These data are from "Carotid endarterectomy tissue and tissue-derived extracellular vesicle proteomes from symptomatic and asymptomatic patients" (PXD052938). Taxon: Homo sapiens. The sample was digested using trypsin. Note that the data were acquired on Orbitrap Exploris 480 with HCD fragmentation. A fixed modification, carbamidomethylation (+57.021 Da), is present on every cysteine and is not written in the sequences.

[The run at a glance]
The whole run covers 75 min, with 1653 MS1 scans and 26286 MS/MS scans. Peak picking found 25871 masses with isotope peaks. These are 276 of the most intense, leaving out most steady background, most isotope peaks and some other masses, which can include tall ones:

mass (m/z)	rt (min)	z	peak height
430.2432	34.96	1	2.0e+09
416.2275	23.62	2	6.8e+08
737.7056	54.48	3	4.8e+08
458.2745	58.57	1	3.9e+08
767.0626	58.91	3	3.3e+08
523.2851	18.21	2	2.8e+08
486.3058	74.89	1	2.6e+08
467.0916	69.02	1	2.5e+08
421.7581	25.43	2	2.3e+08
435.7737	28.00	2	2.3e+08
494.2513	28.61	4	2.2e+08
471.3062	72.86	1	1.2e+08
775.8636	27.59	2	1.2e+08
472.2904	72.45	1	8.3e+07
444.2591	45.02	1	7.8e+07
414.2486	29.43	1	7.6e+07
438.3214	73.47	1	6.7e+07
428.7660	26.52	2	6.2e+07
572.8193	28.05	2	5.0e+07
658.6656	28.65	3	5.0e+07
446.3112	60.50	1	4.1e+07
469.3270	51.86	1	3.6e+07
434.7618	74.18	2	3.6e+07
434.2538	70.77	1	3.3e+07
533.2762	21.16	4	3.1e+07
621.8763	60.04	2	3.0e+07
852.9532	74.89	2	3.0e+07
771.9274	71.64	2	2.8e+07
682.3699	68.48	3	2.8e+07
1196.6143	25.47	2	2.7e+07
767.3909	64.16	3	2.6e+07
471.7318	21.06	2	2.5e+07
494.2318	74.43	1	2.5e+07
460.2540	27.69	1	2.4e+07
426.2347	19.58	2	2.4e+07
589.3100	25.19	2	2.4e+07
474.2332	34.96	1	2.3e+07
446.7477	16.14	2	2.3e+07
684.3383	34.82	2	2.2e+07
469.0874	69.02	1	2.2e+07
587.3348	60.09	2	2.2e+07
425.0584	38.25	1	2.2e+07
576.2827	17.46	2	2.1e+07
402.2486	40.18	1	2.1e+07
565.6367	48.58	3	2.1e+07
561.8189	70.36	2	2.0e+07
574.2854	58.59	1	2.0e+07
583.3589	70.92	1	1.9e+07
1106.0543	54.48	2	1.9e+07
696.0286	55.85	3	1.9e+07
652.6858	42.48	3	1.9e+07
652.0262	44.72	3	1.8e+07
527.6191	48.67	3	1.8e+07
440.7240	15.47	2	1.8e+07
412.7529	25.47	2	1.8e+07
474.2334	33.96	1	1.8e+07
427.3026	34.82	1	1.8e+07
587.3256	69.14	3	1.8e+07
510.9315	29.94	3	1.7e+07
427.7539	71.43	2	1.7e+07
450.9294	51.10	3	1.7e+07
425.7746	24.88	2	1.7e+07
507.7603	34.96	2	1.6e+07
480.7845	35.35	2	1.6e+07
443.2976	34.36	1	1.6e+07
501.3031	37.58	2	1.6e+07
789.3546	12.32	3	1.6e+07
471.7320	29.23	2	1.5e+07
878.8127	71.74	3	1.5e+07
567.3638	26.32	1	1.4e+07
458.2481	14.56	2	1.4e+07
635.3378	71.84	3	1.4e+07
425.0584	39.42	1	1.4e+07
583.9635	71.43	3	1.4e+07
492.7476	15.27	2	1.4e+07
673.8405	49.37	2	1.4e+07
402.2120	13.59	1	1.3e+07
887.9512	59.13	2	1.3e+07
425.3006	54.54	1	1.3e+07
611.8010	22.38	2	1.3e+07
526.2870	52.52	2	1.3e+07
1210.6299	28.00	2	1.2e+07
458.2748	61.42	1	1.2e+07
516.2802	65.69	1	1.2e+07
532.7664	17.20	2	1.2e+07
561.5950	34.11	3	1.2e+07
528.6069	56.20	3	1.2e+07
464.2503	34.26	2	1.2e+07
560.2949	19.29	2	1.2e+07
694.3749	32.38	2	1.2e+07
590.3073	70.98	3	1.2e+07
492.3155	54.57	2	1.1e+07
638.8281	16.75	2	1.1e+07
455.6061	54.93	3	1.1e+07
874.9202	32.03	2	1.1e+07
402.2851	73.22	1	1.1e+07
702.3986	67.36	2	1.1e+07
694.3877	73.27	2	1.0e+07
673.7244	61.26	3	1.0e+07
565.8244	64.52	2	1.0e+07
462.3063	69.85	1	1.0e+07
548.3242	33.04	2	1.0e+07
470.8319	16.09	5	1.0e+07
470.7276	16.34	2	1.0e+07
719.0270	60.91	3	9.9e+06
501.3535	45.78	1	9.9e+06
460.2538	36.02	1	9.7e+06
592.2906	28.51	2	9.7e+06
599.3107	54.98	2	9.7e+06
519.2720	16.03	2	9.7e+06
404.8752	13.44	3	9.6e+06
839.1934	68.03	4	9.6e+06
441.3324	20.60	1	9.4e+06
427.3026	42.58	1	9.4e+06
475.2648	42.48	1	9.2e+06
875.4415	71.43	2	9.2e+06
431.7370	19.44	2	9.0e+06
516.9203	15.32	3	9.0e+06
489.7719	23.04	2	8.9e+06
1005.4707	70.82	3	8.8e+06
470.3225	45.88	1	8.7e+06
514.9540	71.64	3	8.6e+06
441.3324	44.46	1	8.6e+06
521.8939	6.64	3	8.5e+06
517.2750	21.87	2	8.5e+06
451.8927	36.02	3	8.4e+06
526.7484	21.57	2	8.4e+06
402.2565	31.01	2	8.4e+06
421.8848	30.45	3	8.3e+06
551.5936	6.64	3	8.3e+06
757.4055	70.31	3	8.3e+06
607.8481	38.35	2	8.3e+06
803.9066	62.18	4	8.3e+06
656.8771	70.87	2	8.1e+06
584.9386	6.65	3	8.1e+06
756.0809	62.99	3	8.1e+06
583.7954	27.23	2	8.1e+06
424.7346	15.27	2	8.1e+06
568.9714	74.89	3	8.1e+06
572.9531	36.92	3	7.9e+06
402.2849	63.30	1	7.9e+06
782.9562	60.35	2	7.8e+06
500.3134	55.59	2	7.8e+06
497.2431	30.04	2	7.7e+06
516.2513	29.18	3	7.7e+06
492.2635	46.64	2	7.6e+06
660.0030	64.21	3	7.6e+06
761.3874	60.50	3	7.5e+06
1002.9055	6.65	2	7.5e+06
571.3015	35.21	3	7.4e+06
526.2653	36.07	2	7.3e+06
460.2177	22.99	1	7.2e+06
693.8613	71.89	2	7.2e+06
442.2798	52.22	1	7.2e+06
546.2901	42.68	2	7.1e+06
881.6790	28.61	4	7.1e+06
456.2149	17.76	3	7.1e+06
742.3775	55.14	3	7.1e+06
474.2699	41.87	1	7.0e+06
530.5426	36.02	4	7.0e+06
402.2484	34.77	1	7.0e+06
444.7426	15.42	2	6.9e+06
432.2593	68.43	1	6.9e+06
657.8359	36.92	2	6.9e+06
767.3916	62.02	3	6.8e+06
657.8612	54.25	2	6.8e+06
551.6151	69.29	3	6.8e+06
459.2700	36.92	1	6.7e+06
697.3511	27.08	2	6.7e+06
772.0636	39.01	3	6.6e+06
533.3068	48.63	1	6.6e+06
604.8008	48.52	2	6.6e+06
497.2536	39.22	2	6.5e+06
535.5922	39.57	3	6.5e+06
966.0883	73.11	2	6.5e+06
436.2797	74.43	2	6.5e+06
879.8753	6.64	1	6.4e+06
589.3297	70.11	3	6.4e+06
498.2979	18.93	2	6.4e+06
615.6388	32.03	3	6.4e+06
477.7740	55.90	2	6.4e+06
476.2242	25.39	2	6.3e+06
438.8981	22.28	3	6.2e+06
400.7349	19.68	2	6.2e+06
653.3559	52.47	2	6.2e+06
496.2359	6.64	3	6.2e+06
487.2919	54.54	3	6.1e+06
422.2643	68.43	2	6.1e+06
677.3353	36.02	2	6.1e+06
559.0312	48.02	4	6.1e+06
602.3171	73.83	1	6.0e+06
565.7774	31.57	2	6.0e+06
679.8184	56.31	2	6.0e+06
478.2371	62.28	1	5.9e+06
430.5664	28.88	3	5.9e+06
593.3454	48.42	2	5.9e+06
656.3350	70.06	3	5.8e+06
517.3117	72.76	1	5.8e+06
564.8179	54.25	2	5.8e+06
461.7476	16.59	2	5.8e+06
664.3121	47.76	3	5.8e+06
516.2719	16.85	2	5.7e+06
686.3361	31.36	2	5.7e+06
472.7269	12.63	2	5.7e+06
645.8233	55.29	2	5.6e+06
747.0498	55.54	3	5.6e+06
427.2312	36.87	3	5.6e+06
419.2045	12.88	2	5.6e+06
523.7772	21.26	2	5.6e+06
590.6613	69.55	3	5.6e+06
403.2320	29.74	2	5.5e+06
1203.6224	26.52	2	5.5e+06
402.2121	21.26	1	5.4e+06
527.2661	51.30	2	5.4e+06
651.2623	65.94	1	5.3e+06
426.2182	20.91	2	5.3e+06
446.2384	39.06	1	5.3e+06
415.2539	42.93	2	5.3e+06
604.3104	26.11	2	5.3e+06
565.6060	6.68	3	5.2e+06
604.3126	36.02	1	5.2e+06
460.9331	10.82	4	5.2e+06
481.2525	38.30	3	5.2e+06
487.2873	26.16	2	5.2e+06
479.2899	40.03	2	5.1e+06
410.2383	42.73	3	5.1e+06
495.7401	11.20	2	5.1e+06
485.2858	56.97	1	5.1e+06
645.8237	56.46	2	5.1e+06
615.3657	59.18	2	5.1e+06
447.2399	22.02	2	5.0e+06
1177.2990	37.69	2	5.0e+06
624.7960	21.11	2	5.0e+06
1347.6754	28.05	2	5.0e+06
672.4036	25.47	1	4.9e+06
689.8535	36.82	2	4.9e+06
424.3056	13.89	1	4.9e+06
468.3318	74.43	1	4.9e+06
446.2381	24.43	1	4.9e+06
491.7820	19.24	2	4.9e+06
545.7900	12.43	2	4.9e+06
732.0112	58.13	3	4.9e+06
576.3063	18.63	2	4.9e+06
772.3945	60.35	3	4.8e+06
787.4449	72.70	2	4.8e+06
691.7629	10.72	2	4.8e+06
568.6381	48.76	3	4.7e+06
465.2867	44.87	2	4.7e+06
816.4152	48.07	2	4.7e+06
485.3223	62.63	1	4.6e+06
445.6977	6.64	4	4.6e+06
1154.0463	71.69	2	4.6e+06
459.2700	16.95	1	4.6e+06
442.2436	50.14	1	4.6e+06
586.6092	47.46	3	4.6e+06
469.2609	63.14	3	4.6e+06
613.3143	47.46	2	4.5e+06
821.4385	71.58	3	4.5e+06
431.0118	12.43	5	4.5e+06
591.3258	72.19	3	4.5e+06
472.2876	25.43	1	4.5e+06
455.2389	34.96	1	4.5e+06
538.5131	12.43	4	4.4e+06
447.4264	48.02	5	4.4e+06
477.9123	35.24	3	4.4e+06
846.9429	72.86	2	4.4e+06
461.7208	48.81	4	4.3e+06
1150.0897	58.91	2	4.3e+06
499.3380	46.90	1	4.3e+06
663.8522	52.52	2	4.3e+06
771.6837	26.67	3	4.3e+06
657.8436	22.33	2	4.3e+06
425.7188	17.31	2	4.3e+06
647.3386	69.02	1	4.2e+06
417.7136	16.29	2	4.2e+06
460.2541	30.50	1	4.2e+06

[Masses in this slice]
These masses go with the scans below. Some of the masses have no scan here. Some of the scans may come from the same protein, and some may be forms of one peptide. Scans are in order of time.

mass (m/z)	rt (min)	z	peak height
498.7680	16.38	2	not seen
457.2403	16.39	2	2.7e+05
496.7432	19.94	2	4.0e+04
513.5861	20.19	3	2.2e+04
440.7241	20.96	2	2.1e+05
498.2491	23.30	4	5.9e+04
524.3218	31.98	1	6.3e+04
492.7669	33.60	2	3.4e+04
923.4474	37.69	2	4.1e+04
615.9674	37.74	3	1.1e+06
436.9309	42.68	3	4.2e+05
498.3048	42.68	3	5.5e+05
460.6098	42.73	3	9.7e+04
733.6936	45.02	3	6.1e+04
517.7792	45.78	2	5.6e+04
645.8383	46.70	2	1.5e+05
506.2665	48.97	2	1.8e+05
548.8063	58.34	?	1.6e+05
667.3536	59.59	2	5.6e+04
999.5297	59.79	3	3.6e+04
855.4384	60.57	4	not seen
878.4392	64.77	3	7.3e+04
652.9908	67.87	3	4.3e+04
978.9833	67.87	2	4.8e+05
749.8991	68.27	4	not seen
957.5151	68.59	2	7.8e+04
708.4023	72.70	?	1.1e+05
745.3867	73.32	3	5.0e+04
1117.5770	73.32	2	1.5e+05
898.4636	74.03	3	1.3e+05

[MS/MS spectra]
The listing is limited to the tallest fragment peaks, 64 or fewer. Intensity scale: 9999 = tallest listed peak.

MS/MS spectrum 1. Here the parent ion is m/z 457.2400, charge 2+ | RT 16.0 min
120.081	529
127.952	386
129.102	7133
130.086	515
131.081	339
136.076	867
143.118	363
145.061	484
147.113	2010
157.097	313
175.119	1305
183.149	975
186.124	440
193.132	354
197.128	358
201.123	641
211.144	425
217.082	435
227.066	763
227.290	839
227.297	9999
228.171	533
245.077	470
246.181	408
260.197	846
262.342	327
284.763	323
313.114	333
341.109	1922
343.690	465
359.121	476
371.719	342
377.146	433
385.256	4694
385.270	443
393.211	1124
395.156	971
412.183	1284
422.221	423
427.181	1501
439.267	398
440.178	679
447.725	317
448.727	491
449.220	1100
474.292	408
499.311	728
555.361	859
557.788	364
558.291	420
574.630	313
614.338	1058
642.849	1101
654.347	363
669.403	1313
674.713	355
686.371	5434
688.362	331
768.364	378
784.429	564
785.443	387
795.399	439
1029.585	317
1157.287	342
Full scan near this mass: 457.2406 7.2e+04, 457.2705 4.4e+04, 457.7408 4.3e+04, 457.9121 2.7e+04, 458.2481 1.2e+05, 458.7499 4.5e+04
Fragment ions:
175.119: y1
217.082: a2
227.066: b2-H2O
245.077: b2
341.109: b3-H2O
359.121: b3
385.256: y3
439.267: y4-NH3
440.178: b4-H2O
448.727: p-NH3 2+
555.361: y5
669.403: y6
784.429: y7
Proposed peptide: EDNVAPLR
Confidence in the match: 99%
Source protein: Integrin alpha-11 (ITGA11, Q9UKX5)

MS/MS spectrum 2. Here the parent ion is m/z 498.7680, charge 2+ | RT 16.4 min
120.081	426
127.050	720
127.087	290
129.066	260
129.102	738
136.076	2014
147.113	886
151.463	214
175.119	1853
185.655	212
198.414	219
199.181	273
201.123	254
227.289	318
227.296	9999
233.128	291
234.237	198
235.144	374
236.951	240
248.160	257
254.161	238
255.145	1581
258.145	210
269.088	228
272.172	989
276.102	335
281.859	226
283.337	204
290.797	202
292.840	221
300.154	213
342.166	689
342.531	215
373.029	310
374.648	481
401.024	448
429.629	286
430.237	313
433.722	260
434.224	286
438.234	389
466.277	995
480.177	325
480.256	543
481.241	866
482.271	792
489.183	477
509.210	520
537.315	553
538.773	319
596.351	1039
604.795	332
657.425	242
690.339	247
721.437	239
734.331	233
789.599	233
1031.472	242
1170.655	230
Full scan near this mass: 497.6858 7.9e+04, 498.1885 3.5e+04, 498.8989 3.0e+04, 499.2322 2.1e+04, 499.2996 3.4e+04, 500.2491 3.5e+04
Fragment ions:
129.066: b2
175.119: y1
254.161: y2-H2O
255.145: y2-NH3
272.172: y2
276.102: b3
466.277: y4
537.315: y5
721.437: y7
Proposed peptide: GAM(ox)ALAPPPR
Confidence in the match: 99%
Source protein: Growth/differentiation factor 10 (GDF10, P55107)

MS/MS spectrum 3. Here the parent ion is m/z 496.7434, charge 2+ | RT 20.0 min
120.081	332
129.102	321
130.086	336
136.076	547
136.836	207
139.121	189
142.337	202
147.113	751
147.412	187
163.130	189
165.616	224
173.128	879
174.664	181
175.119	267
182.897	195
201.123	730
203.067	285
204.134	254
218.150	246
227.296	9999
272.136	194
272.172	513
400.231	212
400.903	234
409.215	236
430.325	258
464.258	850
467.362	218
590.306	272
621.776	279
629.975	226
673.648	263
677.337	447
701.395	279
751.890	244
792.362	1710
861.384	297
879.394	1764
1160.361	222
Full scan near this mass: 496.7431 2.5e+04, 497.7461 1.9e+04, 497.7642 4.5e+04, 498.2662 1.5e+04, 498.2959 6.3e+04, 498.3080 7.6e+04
Fragment ions:
173.128: a2
175.119: y1
201.123: b2
272.172: y2
400.231: y3
590.306: y4
677.337: y5
792.362: y6
861.384: y7-H2O
879.394: y7
Proposed peptide: LSDSW(kyn)QPR
Confidence in the match: 90%
Source protein: CD109 antigen (CD109, Q6YHK3)

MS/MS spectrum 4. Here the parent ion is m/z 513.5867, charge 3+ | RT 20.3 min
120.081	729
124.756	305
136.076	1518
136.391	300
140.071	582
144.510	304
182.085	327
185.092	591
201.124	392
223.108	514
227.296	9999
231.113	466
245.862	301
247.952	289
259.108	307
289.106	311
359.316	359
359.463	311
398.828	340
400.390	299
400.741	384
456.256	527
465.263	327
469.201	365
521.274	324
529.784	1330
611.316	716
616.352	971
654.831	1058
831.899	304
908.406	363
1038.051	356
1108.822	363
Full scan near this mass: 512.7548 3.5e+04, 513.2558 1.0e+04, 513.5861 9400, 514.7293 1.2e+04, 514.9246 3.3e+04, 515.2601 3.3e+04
Fragment ions:
136.076: immonium Y
400.741: y7 2+
456.256: y8-H2O 2+
465.263: y8 2+
521.274: y9-NH3 2+
529.784: y9 2+
611.316: y10 2+
616.352: y5
654.831: y11 2+
Proposed peptide: ETSYEEALANQRK
Confidence in the match: 99%
Source protein: Ribosome-binding protein 1 (RRBP1, Q9P2E9)

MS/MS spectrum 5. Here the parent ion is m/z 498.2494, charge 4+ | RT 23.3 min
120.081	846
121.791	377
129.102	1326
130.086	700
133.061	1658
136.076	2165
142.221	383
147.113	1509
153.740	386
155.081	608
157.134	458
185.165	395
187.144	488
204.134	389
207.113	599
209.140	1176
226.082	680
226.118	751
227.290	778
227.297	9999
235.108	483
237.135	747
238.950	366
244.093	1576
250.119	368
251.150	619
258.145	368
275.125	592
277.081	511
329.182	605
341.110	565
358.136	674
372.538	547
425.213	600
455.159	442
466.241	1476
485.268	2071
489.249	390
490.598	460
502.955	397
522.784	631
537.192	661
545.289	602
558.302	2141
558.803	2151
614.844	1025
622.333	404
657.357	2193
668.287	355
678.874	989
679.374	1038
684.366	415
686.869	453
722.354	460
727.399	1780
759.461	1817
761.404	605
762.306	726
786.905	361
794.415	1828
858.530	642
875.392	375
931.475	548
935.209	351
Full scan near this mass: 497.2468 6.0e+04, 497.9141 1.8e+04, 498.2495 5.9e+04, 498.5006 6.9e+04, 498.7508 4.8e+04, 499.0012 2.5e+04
Fragment ions: none made
Proposed peptide: no confident match

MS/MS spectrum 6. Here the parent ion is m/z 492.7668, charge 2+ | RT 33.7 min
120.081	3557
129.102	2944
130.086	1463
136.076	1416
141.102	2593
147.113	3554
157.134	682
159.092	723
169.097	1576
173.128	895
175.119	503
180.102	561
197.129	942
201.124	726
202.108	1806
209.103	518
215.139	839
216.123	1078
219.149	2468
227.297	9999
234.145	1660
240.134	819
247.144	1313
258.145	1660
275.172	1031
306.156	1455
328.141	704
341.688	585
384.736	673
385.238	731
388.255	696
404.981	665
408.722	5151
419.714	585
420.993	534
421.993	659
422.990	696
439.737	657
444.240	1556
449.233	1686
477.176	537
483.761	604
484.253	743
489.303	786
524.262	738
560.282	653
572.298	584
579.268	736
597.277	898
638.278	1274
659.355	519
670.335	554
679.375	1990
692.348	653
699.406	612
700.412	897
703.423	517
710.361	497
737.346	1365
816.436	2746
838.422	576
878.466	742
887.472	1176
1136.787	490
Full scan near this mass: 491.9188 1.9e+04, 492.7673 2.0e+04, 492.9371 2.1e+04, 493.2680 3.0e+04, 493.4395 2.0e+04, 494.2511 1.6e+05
Fragment ions:
129.102: y1-H2O
130.086: y1-NH3
136.076: immonium Y
147.113: y1
240.134: b2
258.145: y3-NH3
275.172: y3
388.255: y4
419.714: b8 2+
483.761: p-H2O 2+
484.253: p-NH3 2+
579.268: b5-H2O
597.277: b5
692.348: b6-H2O
710.361: b6
838.422: b8
Proposed peptide: (pyro)-QKGHYLAGK
Confidence in the match: 98%
Source protein: Nebulin (NEB, P20929)

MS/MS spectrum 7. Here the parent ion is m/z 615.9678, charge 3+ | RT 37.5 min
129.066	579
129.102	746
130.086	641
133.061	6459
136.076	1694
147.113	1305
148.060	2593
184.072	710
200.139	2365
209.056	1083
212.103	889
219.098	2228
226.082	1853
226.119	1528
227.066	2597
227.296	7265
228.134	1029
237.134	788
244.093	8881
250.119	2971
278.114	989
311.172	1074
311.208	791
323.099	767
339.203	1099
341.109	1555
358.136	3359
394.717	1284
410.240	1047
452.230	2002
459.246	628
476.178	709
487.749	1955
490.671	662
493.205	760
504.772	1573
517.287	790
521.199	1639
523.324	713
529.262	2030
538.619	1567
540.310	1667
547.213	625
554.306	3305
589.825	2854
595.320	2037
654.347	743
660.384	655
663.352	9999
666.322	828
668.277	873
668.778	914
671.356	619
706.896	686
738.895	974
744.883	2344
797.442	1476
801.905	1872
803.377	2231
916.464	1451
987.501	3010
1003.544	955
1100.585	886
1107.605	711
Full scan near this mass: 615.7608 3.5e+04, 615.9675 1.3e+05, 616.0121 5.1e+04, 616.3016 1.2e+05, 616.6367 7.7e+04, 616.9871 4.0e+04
Fragment ions:
129.066: GA internal
136.076: immonium Y
148.060: y1
212.103: PN internal
219.098: y2
226.082: b2-H2O
226.119: PGA internal
227.066: b2-NH3
244.093: b2
250.119: NY-CO internal
278.114: NY internal
311.172: PNV internal
339.203: PGAI internal
341.109: b3-NH3
358.136: b3
410.240: PGAIA internal
459.246: AIHH internal
493.205: a4
521.199: b4
523.324: PGAIAI internal
529.262: y5
654.347: y13-H2O 2+
663.352: y13 2+
666.322: y6
744.883: y14 2+
801.905: y15 2+
803.377: y7
916.464: y8
987.501: y9
1100.585: y10
Proposed peptide: DQNYPGAIAIHHPNVAE
Confidence in the match: 99%
Source protein: Protease 1 (P15636, Achromobacter lyticus), a common contaminant

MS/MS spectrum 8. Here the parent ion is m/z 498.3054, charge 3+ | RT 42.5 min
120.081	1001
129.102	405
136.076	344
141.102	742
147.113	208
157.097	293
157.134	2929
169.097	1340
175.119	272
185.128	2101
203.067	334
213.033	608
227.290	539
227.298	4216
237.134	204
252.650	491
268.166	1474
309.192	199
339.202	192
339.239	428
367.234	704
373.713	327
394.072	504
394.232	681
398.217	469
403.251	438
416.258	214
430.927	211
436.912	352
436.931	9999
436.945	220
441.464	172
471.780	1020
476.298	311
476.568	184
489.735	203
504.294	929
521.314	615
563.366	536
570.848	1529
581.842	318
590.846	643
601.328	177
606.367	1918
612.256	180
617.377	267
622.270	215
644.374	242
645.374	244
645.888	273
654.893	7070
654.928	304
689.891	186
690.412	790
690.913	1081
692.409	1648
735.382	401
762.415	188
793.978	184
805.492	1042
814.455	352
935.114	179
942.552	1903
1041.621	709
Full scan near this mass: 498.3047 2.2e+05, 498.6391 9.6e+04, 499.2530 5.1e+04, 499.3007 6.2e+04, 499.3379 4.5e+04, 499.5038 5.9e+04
Fragment ions:
120.081: immonium F
129.102: y1-H2O
141.102: AP-CO internal
147.113: y1
157.134: a2
169.097: AP internal
185.128: b2
237.134: VH internal
268.166: PAV internal
339.202: APAV internal
367.234: PAVV internal
403.251: y6 2+
436.931: y11 3+
471.780: y7 2+
504.294: PAVVH internal
521.314: y8 2+
563.366: y4
570.848: y9 2+
606.367: y10 2+
617.377: PAVVHI internal
645.888: y11-H2O 2+
654.893: y11 2+
690.412: y12 2+
690.913: y12 2+ M+1
692.409: y5
805.492: y6
942.552: y7
1041.621: y8
Proposed peptide: IAPAVVHIELFRK
Confidence in the match: 99%
Source protein: Serine protease HTRA1 (HTRA1, Q92743)

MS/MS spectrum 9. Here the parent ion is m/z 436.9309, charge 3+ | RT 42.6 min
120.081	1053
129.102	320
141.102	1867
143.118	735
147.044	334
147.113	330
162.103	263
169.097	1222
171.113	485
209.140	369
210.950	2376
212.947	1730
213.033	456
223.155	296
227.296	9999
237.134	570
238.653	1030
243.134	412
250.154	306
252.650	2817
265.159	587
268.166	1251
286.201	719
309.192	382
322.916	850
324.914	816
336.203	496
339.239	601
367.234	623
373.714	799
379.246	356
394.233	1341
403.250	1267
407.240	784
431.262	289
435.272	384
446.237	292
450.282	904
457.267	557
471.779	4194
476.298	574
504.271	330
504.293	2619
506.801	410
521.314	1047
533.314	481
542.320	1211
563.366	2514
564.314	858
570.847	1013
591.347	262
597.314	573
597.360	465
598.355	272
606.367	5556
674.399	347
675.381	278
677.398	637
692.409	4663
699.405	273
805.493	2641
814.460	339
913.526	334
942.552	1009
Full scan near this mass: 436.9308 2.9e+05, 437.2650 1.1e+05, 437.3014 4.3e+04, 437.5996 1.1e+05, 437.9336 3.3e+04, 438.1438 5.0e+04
Compared with scan 8, the neutral mass is about 184.12 Da lighter. The two peak together, so the shorter may have broken off the longer in the ion source. Recurring here: scan 8's y5, y6, y6 2+, y7, y7 2+, y8 2+, y9 2+ and y10 2+.
Fragment ions:
120.081: immonium F
129.102: y1-H2O
141.102: a2
143.118: AV-CO internal
147.113: y1
169.097: b2
171.113: AV internal
209.140: VH-CO internal
237.134: VH internal
243.134: IE internal
250.154: b3-H2O
252.650: b5 2+
268.166: b3
309.192: b6 2+
336.203: VVH internal
339.239: a4
367.234: b4
373.714: b7 2+
403.250: y6 2+
407.240: AVVH internal
450.282: y3
471.779: y7 2+
476.298: a5
504.293: b5
521.314: y8 2+
563.366: y4
570.847: y9 2+
597.360: y10-H2O 2+
606.367: y10 2+
674.399: y5-H2O
675.381: y5-NH3
692.409: y5
805.493: y6
942.552: y7
Proposed peptide: PAVVHIELFRK
Confidence in the match: 99%
Source protein: Serine protease HTRA1 (HTRA1, Q92743)

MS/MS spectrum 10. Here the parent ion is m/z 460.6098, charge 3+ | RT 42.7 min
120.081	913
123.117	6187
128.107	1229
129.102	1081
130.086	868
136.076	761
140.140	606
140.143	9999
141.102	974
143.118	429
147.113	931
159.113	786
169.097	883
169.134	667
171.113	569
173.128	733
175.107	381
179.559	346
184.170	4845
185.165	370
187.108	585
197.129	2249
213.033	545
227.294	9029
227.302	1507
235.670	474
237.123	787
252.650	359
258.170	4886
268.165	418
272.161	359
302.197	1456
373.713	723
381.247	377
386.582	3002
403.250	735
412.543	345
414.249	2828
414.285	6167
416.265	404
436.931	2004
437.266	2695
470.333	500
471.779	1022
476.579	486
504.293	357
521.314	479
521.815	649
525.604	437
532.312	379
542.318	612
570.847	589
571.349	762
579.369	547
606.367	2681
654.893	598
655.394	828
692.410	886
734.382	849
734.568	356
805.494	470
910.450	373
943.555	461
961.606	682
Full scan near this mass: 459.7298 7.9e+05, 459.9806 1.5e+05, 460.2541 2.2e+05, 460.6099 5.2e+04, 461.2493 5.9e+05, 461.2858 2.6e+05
Relative to scan 9, this peptide measures about 71.04 Da heavier. Shared peaks include scan 9's y1, y5, y6, y6 2+, y7 2+, y8 2+, y9 2+ and y10 2+.
Fragment ions:
120.081: immonium F
129.102: y1-H2O
130.086: y1-NH3
141.102: a2
147.113: y1
169.097: b2
403.250: y6 2+
436.931: y11 3+
437.266: y11 3+ M+1
471.779: y7 2+
521.314: y8 2+
570.847: y9 2+
571.349: y9 2+ M+1
606.367: y10 2+
654.893: y11 2+
655.394: y11 2+ M+1
692.410: y5
805.494: y6
Proposed peptide: APAVVHIELFRK
Confidence in the match: 90%
Source protein: Serine protease HTRA1 (HTRA1, Q92743)

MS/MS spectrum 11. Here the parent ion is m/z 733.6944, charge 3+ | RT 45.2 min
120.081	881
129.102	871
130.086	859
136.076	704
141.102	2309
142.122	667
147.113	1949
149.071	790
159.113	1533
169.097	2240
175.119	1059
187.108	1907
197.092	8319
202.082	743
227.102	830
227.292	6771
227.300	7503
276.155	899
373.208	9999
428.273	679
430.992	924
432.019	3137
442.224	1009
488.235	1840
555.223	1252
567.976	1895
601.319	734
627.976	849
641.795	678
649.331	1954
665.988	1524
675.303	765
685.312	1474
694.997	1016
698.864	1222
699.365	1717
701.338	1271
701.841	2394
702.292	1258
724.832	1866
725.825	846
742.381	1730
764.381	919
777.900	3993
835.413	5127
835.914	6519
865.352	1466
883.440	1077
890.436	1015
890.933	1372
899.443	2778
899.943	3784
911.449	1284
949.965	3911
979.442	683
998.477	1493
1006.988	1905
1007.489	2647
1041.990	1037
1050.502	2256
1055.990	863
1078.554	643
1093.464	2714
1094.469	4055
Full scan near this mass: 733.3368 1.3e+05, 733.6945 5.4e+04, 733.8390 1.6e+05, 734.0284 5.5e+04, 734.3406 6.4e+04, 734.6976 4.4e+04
Fragment ions:
136.076: immonium Y
159.113: a2
169.097: b2-H2O
175.119: y1
187.108: b2
428.273: y3
442.224: y6 2+
649.331: y10 2+
698.864: y11 2+
699.365: y11 2+ M+1
742.381: y12 2+
777.900: y13 2+
835.413: y14 2+
835.914: y14 2+ M+1
883.440: y6
890.436: y15-H2O 2+
890.933: y15-NH3 2+
899.443: y15 2+
899.943: y15 2+ M+1
949.965: y16 2+
998.477: y7
1006.988: y17 2+
1007.489: y17 2+ M+1
1041.990: y18-NH3 2+
1050.502: y18 2+
Proposed peptide: VSNTQDASVSIVDYYEPRR
Confidence in the match: 99%
Source protein: CD109 antigen (CD109, Q6YHK3)

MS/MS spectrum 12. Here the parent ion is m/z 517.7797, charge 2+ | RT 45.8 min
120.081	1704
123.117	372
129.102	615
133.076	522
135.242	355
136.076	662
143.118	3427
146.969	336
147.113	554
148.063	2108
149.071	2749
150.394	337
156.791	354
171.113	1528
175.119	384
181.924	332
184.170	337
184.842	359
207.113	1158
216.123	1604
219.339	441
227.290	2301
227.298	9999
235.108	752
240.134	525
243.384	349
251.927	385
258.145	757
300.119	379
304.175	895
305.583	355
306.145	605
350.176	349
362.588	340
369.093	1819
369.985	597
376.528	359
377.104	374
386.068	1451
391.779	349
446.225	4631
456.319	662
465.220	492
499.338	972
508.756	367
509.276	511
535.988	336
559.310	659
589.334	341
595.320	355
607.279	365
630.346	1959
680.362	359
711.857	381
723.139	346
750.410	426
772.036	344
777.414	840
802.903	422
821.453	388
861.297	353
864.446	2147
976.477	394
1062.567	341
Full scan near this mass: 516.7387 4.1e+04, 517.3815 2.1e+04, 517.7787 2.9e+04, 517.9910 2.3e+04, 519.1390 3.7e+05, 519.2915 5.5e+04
Fragment ions:
120.081: immonium F
129.102: y1-H2O
143.118: a2
147.113: y1
171.113: b2
240.134: b3-H2O
258.145: b3
300.119: PSD internal
306.145: SFA internal
446.225: y4
559.310: y5
589.334: b6
630.346: y6
777.414: y7
864.446: y8
Proposed peptide: GISFAIPSDK
Confidence in the match: 99%
Source protein: Serine protease HTRA1 (HTRA1, Q92743)

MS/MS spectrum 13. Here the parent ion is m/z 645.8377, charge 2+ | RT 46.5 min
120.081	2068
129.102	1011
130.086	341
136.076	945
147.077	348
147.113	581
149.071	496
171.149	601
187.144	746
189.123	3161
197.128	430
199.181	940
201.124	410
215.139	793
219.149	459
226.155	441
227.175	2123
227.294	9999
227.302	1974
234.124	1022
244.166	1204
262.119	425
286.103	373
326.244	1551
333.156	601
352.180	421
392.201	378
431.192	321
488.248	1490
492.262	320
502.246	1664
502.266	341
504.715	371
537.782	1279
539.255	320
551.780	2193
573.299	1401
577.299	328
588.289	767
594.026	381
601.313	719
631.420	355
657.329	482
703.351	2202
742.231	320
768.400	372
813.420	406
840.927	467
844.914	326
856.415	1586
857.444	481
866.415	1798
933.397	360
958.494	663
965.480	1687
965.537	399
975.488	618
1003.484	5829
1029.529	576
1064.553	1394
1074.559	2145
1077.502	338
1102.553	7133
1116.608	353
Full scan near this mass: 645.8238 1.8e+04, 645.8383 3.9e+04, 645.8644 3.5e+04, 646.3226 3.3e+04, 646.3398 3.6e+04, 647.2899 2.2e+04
Fragment ions:
120.081: immonium F
147.077: a2
189.123: y2
286.103: b3-H2O
431.192: PGEF internal
502.246: b9 2+
551.780: b10 2+
573.299: b5
601.313: b11 2+
856.415: b8
857.444: y8-NH3
975.488: a9
1003.484: b9
1074.559: a10
1102.553: b10
1116.608: y10
Proposed peptide: SSELRPGEFVVA
Confidence in the match: 99%
Source protein: Serine protease HTRA1 (HTRA1, Q92743)

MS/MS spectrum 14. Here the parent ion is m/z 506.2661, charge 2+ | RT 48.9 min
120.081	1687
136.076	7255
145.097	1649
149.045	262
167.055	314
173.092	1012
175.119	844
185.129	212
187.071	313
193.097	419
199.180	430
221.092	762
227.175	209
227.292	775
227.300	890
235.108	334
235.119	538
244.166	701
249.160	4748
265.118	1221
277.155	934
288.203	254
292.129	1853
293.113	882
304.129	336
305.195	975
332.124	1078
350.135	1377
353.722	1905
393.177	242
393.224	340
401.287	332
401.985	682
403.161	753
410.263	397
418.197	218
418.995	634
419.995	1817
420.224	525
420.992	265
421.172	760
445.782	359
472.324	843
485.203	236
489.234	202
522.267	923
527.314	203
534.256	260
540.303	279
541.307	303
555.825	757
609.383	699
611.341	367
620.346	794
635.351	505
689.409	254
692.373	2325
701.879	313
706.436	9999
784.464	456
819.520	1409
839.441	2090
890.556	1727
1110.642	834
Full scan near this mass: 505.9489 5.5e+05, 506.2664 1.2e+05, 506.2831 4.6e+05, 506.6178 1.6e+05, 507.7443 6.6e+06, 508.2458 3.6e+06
Fragment ions:
120.081: immonium F
145.097: a2
173.092: b2
175.119: y1
393.224: y3
420.224: y7 2+
522.267: y4
635.351: y5
692.373: y6
839.441: y7
Proposed peptide: TAFGIEFAR
Confidence in the match: 99%
Source protein: Integrin alpha-11 (ITGA11, Q9UKX5)

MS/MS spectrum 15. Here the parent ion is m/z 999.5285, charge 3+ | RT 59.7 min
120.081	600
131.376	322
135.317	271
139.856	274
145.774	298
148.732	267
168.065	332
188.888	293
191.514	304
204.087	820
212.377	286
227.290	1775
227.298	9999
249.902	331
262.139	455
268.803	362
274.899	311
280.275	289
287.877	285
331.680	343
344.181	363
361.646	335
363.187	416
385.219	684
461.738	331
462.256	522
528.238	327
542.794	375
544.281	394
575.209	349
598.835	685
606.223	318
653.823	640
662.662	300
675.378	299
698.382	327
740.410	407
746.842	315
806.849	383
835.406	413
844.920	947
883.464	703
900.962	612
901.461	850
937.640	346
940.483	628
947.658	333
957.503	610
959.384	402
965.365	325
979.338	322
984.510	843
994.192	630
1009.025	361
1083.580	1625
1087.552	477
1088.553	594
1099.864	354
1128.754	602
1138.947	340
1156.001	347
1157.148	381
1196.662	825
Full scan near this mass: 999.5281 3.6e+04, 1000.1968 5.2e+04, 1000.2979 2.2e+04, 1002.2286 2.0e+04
Fragment ions:
120.081: immonium F
262.139: y2
363.187: y3
385.219: b3
461.738: b10-H2O 2+
462.256: y4
544.281: b11 2+
598.835: y11 2+
675.378: y13-NH3 2+
698.382: y6
835.406: b17-H2O 2+
883.464: b9
900.962: b18 2+
901.461: b18 2+ M+1
940.483: b10
957.503: b19 2+
984.510: y9
1083.580: y10
1087.552: b11
1088.553: b11 M+1
1196.662: y11
Proposed peptide: REVPVASGSGFIVSEDGLIVTNAHVVTN(deam)K
Confidence in the match: 85%
Not ruled out: something else (prob. 15%)
Source protein: Serine protease HTRA1 (HTRA1, Q92743)

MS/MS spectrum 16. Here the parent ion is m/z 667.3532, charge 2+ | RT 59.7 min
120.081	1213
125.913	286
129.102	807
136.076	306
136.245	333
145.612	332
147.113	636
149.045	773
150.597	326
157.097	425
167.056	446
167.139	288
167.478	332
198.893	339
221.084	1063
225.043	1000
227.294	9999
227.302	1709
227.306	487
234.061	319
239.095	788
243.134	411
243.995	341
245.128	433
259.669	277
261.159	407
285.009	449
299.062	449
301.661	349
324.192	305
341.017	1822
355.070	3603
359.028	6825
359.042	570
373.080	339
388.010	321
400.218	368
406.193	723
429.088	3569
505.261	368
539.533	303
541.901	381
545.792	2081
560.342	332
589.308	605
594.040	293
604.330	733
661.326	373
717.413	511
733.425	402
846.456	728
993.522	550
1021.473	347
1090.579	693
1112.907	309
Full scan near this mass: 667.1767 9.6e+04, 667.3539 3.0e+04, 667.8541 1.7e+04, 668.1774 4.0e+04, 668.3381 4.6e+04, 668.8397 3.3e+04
Fragment ions:
120.081: immonium F
129.102: a2
147.113: y1
157.097: b2
406.193: y4
505.261: y5
545.792: y10 2+
589.308: y11 2+
604.330: y6
717.413: y7
846.456: y8
993.522: y9
1090.579: y10
Proposed peptide: VGSPFELVVSGN(deam)K
Confidence in the match: 85%
Not ruled out: something else (prob. 15%)
Source protein: CD109 antigen (CD109, Q6YHK3)

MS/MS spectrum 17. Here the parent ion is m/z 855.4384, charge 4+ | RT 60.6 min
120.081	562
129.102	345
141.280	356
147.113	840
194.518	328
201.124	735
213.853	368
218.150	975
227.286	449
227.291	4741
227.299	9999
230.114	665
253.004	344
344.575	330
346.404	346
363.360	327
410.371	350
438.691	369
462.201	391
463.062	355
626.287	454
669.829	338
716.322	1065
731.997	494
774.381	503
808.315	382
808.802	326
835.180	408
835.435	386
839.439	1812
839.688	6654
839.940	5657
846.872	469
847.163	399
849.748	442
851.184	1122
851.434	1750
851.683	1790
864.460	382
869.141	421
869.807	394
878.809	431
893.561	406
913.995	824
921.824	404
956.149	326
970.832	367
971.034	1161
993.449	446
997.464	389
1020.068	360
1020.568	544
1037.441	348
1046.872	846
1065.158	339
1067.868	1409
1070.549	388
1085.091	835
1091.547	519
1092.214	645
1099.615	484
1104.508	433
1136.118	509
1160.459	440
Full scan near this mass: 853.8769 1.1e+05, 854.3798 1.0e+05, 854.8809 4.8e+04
Fragment ions:
129.102: y1-H2O
147.113: y1
201.124: y2-NH3
218.150: y2
462.201: y7 2+
626.287: y10 2+
839.439: p-CH4SO 4+
839.688: p-CH4SO 4+ M+1
839.940: p-CH4SO 4+ M+2
851.184: p-NH3 4+
851.434: p-NH3 4+ M+1
851.683: p-NH3 4+ M+2
864.460: b14 2+
913.995: b15 2+
1020.068: b17 2+
1020.568: b17 2+ M+1
1037.441: y8
1067.868: b26 3+
1091.547: b27 3+
1099.615: b9
Proposed peptide: LERPVIYIDQTRENVLVETLNHEM(ox)YEAK
Confidence in the match: 90%
Source protein: Amine oxidase [flavin-containing] B (MAOB, P27338)

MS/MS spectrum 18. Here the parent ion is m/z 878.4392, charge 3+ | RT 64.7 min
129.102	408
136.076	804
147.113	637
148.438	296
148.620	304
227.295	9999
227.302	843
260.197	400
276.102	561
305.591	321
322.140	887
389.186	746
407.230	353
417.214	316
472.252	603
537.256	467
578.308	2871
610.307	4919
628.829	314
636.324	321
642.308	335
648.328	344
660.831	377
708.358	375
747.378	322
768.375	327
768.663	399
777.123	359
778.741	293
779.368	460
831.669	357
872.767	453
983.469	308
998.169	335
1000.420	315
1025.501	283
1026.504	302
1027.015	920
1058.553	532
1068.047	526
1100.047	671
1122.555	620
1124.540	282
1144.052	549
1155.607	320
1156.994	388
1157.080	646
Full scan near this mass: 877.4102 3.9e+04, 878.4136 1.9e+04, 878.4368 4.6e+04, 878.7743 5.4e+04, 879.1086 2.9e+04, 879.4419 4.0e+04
Fragment ions:
129.102: y1-H2O
136.076: immonium Y
147.113: y1
260.197: y2
322.140: b3
389.186: MGTV internal
417.214: b4-H2O
610.307: y11 2+
648.328: b11-H2O 2+
660.831: y12 2+
747.378: b13-H2O 2+
872.767: p-NH3 3+
1025.501: y9
1026.504: y18 2+
1068.047: y19-CH4SO 2+
1100.047: y19 2+
1122.555: y10
Proposed peptide: YGTLFTM(ox)DRVLTPPMGTVM(diox)DVLK
Confidence in the match: 25%
Not ruled out: YGTLFTM(ox)DRVLTPPM(diox)GTVMDVLK (prob. 15%); something else (prob. 60%)
Same sequence; the site is what is uncertain.
Source protein: Transforming growth factor-beta-induced protein ig-h3 (TGFBI, Q15582), if the peptide is right

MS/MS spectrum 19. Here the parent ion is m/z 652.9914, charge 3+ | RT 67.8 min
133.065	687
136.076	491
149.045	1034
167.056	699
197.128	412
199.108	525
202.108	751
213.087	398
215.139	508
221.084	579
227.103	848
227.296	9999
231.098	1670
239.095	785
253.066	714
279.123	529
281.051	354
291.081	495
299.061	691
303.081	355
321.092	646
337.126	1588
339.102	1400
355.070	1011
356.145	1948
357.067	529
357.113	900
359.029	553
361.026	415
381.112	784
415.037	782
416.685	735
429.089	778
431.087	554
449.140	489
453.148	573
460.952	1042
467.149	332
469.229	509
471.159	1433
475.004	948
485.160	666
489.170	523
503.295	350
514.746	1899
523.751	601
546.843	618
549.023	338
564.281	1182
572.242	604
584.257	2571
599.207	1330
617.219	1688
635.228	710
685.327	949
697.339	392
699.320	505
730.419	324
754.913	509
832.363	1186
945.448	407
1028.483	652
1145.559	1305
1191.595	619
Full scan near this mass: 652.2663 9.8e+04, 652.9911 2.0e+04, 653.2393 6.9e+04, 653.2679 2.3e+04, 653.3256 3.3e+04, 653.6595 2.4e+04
Fragment ions:
213.087: y2-H2O
231.098: y2
356.145: PEE internal
416.685: b7 2+
469.229: IPEE internal
514.746: b9-H2O 2+
523.751: b9 2+
564.281: b10-H2O 2+
572.242: b5
584.257: y5-H2O
685.327: b6
699.320: y6
832.363: b7
945.448: b8
1028.483: b9-H2O
1145.559: b10
Proposed peptide: RGNEDIM(ox)ITVIPEEIDP
Confidence in the match: 99%
Source protein: Serine protease HTRA1 (HTRA1, Q92743)

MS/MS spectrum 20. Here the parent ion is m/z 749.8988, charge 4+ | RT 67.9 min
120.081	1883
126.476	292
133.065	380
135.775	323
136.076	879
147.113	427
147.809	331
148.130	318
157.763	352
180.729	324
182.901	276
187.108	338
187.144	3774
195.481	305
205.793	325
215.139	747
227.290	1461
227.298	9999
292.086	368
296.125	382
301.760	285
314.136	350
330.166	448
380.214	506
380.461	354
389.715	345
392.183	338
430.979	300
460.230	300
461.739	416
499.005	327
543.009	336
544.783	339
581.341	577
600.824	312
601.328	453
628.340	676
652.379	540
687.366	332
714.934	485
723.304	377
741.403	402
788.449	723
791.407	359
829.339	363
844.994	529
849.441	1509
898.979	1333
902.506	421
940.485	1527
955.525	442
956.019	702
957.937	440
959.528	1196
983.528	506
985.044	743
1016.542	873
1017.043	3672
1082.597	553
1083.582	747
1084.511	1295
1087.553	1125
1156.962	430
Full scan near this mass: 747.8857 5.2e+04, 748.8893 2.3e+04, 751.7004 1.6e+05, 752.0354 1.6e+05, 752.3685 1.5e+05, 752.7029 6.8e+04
Fragment ions:
120.081: immonium F
147.113: y1
389.715: b8-H2O 2+
461.739: b10-H2O 2+
581.341: b5
600.824: b12 2+
601.328: b12 2+ M+1
652.379: b6
741.403: y14 2+
849.441: y16 2+
898.979: y17 2+
940.485: b10
955.525: y18 2+
956.019: y18 2+ M+1
1083.582: y10
1087.553: b11
Proposed peptide: REVPVASGSGFIVSEDGLIVTNAHVVTN(deam)K
Confidence in the match: 20%
Not ruled out: REVPVASGSGFIVSEDGLIVTN(deam)AHVVTNK (prob. 15%); something else (prob. 65%)
Same sequence; the site is what is uncertain.
Source protein: Serine protease HTRA1 (HTRA1, Q92743), if the peptide is right

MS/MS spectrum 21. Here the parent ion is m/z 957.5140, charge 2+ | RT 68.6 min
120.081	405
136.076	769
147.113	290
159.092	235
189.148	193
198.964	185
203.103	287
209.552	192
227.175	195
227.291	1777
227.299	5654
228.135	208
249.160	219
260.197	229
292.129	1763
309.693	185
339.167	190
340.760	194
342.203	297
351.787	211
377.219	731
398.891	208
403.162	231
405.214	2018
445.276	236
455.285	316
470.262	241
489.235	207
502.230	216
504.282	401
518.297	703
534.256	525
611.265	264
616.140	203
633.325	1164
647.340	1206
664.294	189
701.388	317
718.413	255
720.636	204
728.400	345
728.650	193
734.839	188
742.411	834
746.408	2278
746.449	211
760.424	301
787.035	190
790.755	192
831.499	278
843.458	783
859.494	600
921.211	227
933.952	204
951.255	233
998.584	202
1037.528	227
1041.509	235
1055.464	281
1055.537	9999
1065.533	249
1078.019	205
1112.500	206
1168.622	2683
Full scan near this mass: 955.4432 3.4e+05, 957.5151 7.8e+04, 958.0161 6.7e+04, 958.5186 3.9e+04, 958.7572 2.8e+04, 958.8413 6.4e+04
Fragment ions:
136.076: immonium Y
147.113: y1
227.175: II internal
228.135: GGL internal
260.197: y2
292.129: b3
342.203: IEV internal
377.219: a4
405.214: b4
445.276: y5
455.285: IIEV internal
518.297: b5
611.265: PDTPAE internal
647.340: b6
718.413: a7
728.400: b7-H2O
742.411: y8
746.408: b7
831.499: a8
843.458: y9
859.494: b8
1037.528: y11-H2O
1055.537: y11
1168.622: y12
Proposed peptide: GAYIIEVIPDTPAEAGGLK
Confidence in the match: 99%
Source protein: Serine protease HTRA1 (HTRA1, Q92743)

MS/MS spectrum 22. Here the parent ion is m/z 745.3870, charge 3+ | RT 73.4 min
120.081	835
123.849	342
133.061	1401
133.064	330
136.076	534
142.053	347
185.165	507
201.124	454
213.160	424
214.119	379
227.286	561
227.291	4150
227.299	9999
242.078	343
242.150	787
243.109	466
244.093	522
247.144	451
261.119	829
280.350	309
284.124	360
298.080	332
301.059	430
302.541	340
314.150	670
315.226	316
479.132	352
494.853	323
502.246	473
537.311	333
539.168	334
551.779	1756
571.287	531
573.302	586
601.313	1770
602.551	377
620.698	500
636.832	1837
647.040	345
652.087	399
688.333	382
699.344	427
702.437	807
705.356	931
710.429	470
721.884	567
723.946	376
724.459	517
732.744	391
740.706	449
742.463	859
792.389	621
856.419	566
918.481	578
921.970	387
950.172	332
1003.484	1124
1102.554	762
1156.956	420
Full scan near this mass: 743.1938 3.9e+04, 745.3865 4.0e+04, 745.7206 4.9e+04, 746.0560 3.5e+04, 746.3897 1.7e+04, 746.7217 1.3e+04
Against scan 13, the neutral mass is about 943.48 Da heavier. The peaks in common include scan 13's b5, b8, b9, b9 2+, b10, b10 2+ and b11 2+.
Fragment ions:
120.081: immonium F
133.061: y1
242.150: AIG internal
243.109: y2-H2O
244.093: y2-NH3
261.119: y2
284.124: PGE internal
502.246: b9 2+
551.779: b10 2+
573.302: b5
601.313: b11 2+
636.832: b12 2+
688.333: y6-NH3
705.356: y6
721.884: b14 2+
792.389: y7
856.419: b8
921.970: b18-H2O 2+
1003.484: b9
1102.554: b10
Proposed peptide: SSELRPGEFVVAIGSPFSLQN
Confidence in the match: 99%
Source protein: Serine protease HTRA1 (HTRA1, Q92743)

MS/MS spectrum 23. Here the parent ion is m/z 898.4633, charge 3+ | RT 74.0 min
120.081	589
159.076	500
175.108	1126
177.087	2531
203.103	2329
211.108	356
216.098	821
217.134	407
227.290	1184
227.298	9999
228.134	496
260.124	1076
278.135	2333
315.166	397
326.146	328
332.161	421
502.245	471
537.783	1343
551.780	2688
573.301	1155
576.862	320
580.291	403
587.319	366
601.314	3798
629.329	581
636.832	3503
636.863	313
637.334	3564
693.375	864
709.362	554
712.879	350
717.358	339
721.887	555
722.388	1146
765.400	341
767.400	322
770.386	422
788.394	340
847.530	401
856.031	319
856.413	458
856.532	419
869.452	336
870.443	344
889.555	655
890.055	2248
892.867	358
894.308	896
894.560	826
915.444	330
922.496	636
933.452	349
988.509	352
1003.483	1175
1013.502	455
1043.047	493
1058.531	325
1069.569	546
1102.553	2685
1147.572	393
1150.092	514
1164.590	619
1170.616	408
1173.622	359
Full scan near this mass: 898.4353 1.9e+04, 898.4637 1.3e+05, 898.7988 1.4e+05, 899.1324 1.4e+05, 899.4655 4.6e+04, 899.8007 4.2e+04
Against scan 22, the neutral mass is about 459.23 Da heavier. Recurring here: that scan's b8, b9, b9 2+, b10, b10 2+, b11 2+, b12 2+ and b14 2+. Moved by the same mass: that scan's y6 to 1164.590 (y11 here).
Fragment ions:
120.081: immonium F
159.076: y2-H2O
175.108: TT-CO internal
177.087: y2
203.103: TT internal
216.098: NT internal
260.124: y3-H2O
278.135: y3
315.166: NTV internal
332.161: SPF internal
502.245: b9 2+
551.780: b10 2+
573.301: b5
601.314: b11 2+
629.329: PGEFVV internal
636.832: b12 2+
637.334: b12 2+ M+1
693.375: b13 2+
709.362: b7-H2O
712.879: b14-H2O 2+
721.887: b14 2+
765.400: b15 2+
856.413: b8
869.452: y25 3+
1003.483: b9
1102.553: b10
1147.572: y11-NH3
1150.092: b22-H2O 2+
1164.590: y11
Proposed peptide: SSELRPGEFVVAIGSPFSLQNTVTTG
Confidence in the match: 90%
Source protein: Serine protease HTRA1 (HTRA1, Q92743)

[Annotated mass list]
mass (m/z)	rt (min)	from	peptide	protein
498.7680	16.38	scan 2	GAM(ox)ALAPPPR	GDF10
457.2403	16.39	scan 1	EDNVAPLR	ITGA11
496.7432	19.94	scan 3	LSDSW(kyn)QPR	CD109
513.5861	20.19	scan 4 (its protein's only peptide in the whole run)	ETSYEEALANQRK	RRBP1 (rests on one peptide)
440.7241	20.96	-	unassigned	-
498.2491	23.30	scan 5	unassigned	-
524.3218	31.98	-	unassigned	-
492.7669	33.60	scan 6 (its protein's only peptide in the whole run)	(pyro)-QKGHYLAGK	NEB (rests on one peptide)
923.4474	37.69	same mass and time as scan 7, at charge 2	DQNYPGAIAIHHPNVAE	Protease 1 (P15636) of Achromobacter lyticus, a contaminant
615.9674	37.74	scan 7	DQNYPGAIAIHHPNVAE	Protease 1 (P15636) of Achromobacter lyticus, a contaminant
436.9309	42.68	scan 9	PAVVHIELFRK	HTRA1
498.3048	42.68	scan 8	IAPAVVHIELFRK	HTRA1
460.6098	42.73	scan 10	APAVVHIELFRK	HTRA1
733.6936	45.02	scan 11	VSNTQDASVSIVDYYEPRR	CD109
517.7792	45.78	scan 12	GISFAIPSDK	HTRA1
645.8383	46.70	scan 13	SSELRPGEFVVA	HTRA1
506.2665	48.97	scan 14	TAFGIEFAR	ITGA11
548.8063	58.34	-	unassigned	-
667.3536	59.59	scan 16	VGSPFELVVSGN(deam)K	CD109
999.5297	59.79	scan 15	REVPVASGSGFIVSEDGLIVTNAHVVTN(deam)K	HTRA1
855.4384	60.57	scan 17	LERPVIYIDQTRENVLVETLNHEM(ox)YEAK	MAOB
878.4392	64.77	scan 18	YGTLFTM(ox)DRVLTPPMGTVM(diox)DVLK (only a guess)	TGFBI, if the peptide is right
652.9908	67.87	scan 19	RGNEDIM(ox)ITVIPEEIDP	HTRA1
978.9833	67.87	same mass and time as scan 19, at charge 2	RGNEDIM(ox)ITVIPEEIDP	HTRA1
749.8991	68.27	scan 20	REVPVASGSGFIVSEDGLIVTNAHVVTN(deam)K (only a guess)	HTRA1, if the peptide is right
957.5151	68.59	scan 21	GAYIIEVIPDTPAEAGGLK	HTRA1
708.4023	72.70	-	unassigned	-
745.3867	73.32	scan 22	SSELRPGEFVVAIGSPFSLQN	HTRA1
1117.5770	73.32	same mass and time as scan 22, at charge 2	SSELRPGEFVVAIGSPFSLQN	HTRA1
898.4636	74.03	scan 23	SSELRPGEFVVAIGSPFSLQNTVTTG	HTRA1

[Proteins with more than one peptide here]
- Scans 1 and 14: 2 peptides of Integrin alpha-11 (ITGA11, Q9UKX5). These scans cover residues 242-250 and 941-948 of its 1188 residues.
- Scans 3, 11 and 16: 3 peptides of CD109 antigen (CD109, Q6YHK3). These scans cover residues 479-491, 1131-1138 and 1371-1389 of its 1445 residues.
- Scans 8, 9, 10, 12, 13, 15, 19, 21, 22 and 23: 10 peptides of Serine protease HTRA1 (HTRA1, Q92743). These scans cover residues 179-191, 197-225, 270-295, 350-359, 411-429 and 464-480 of its 480 residues. Scan 20 may belong here too.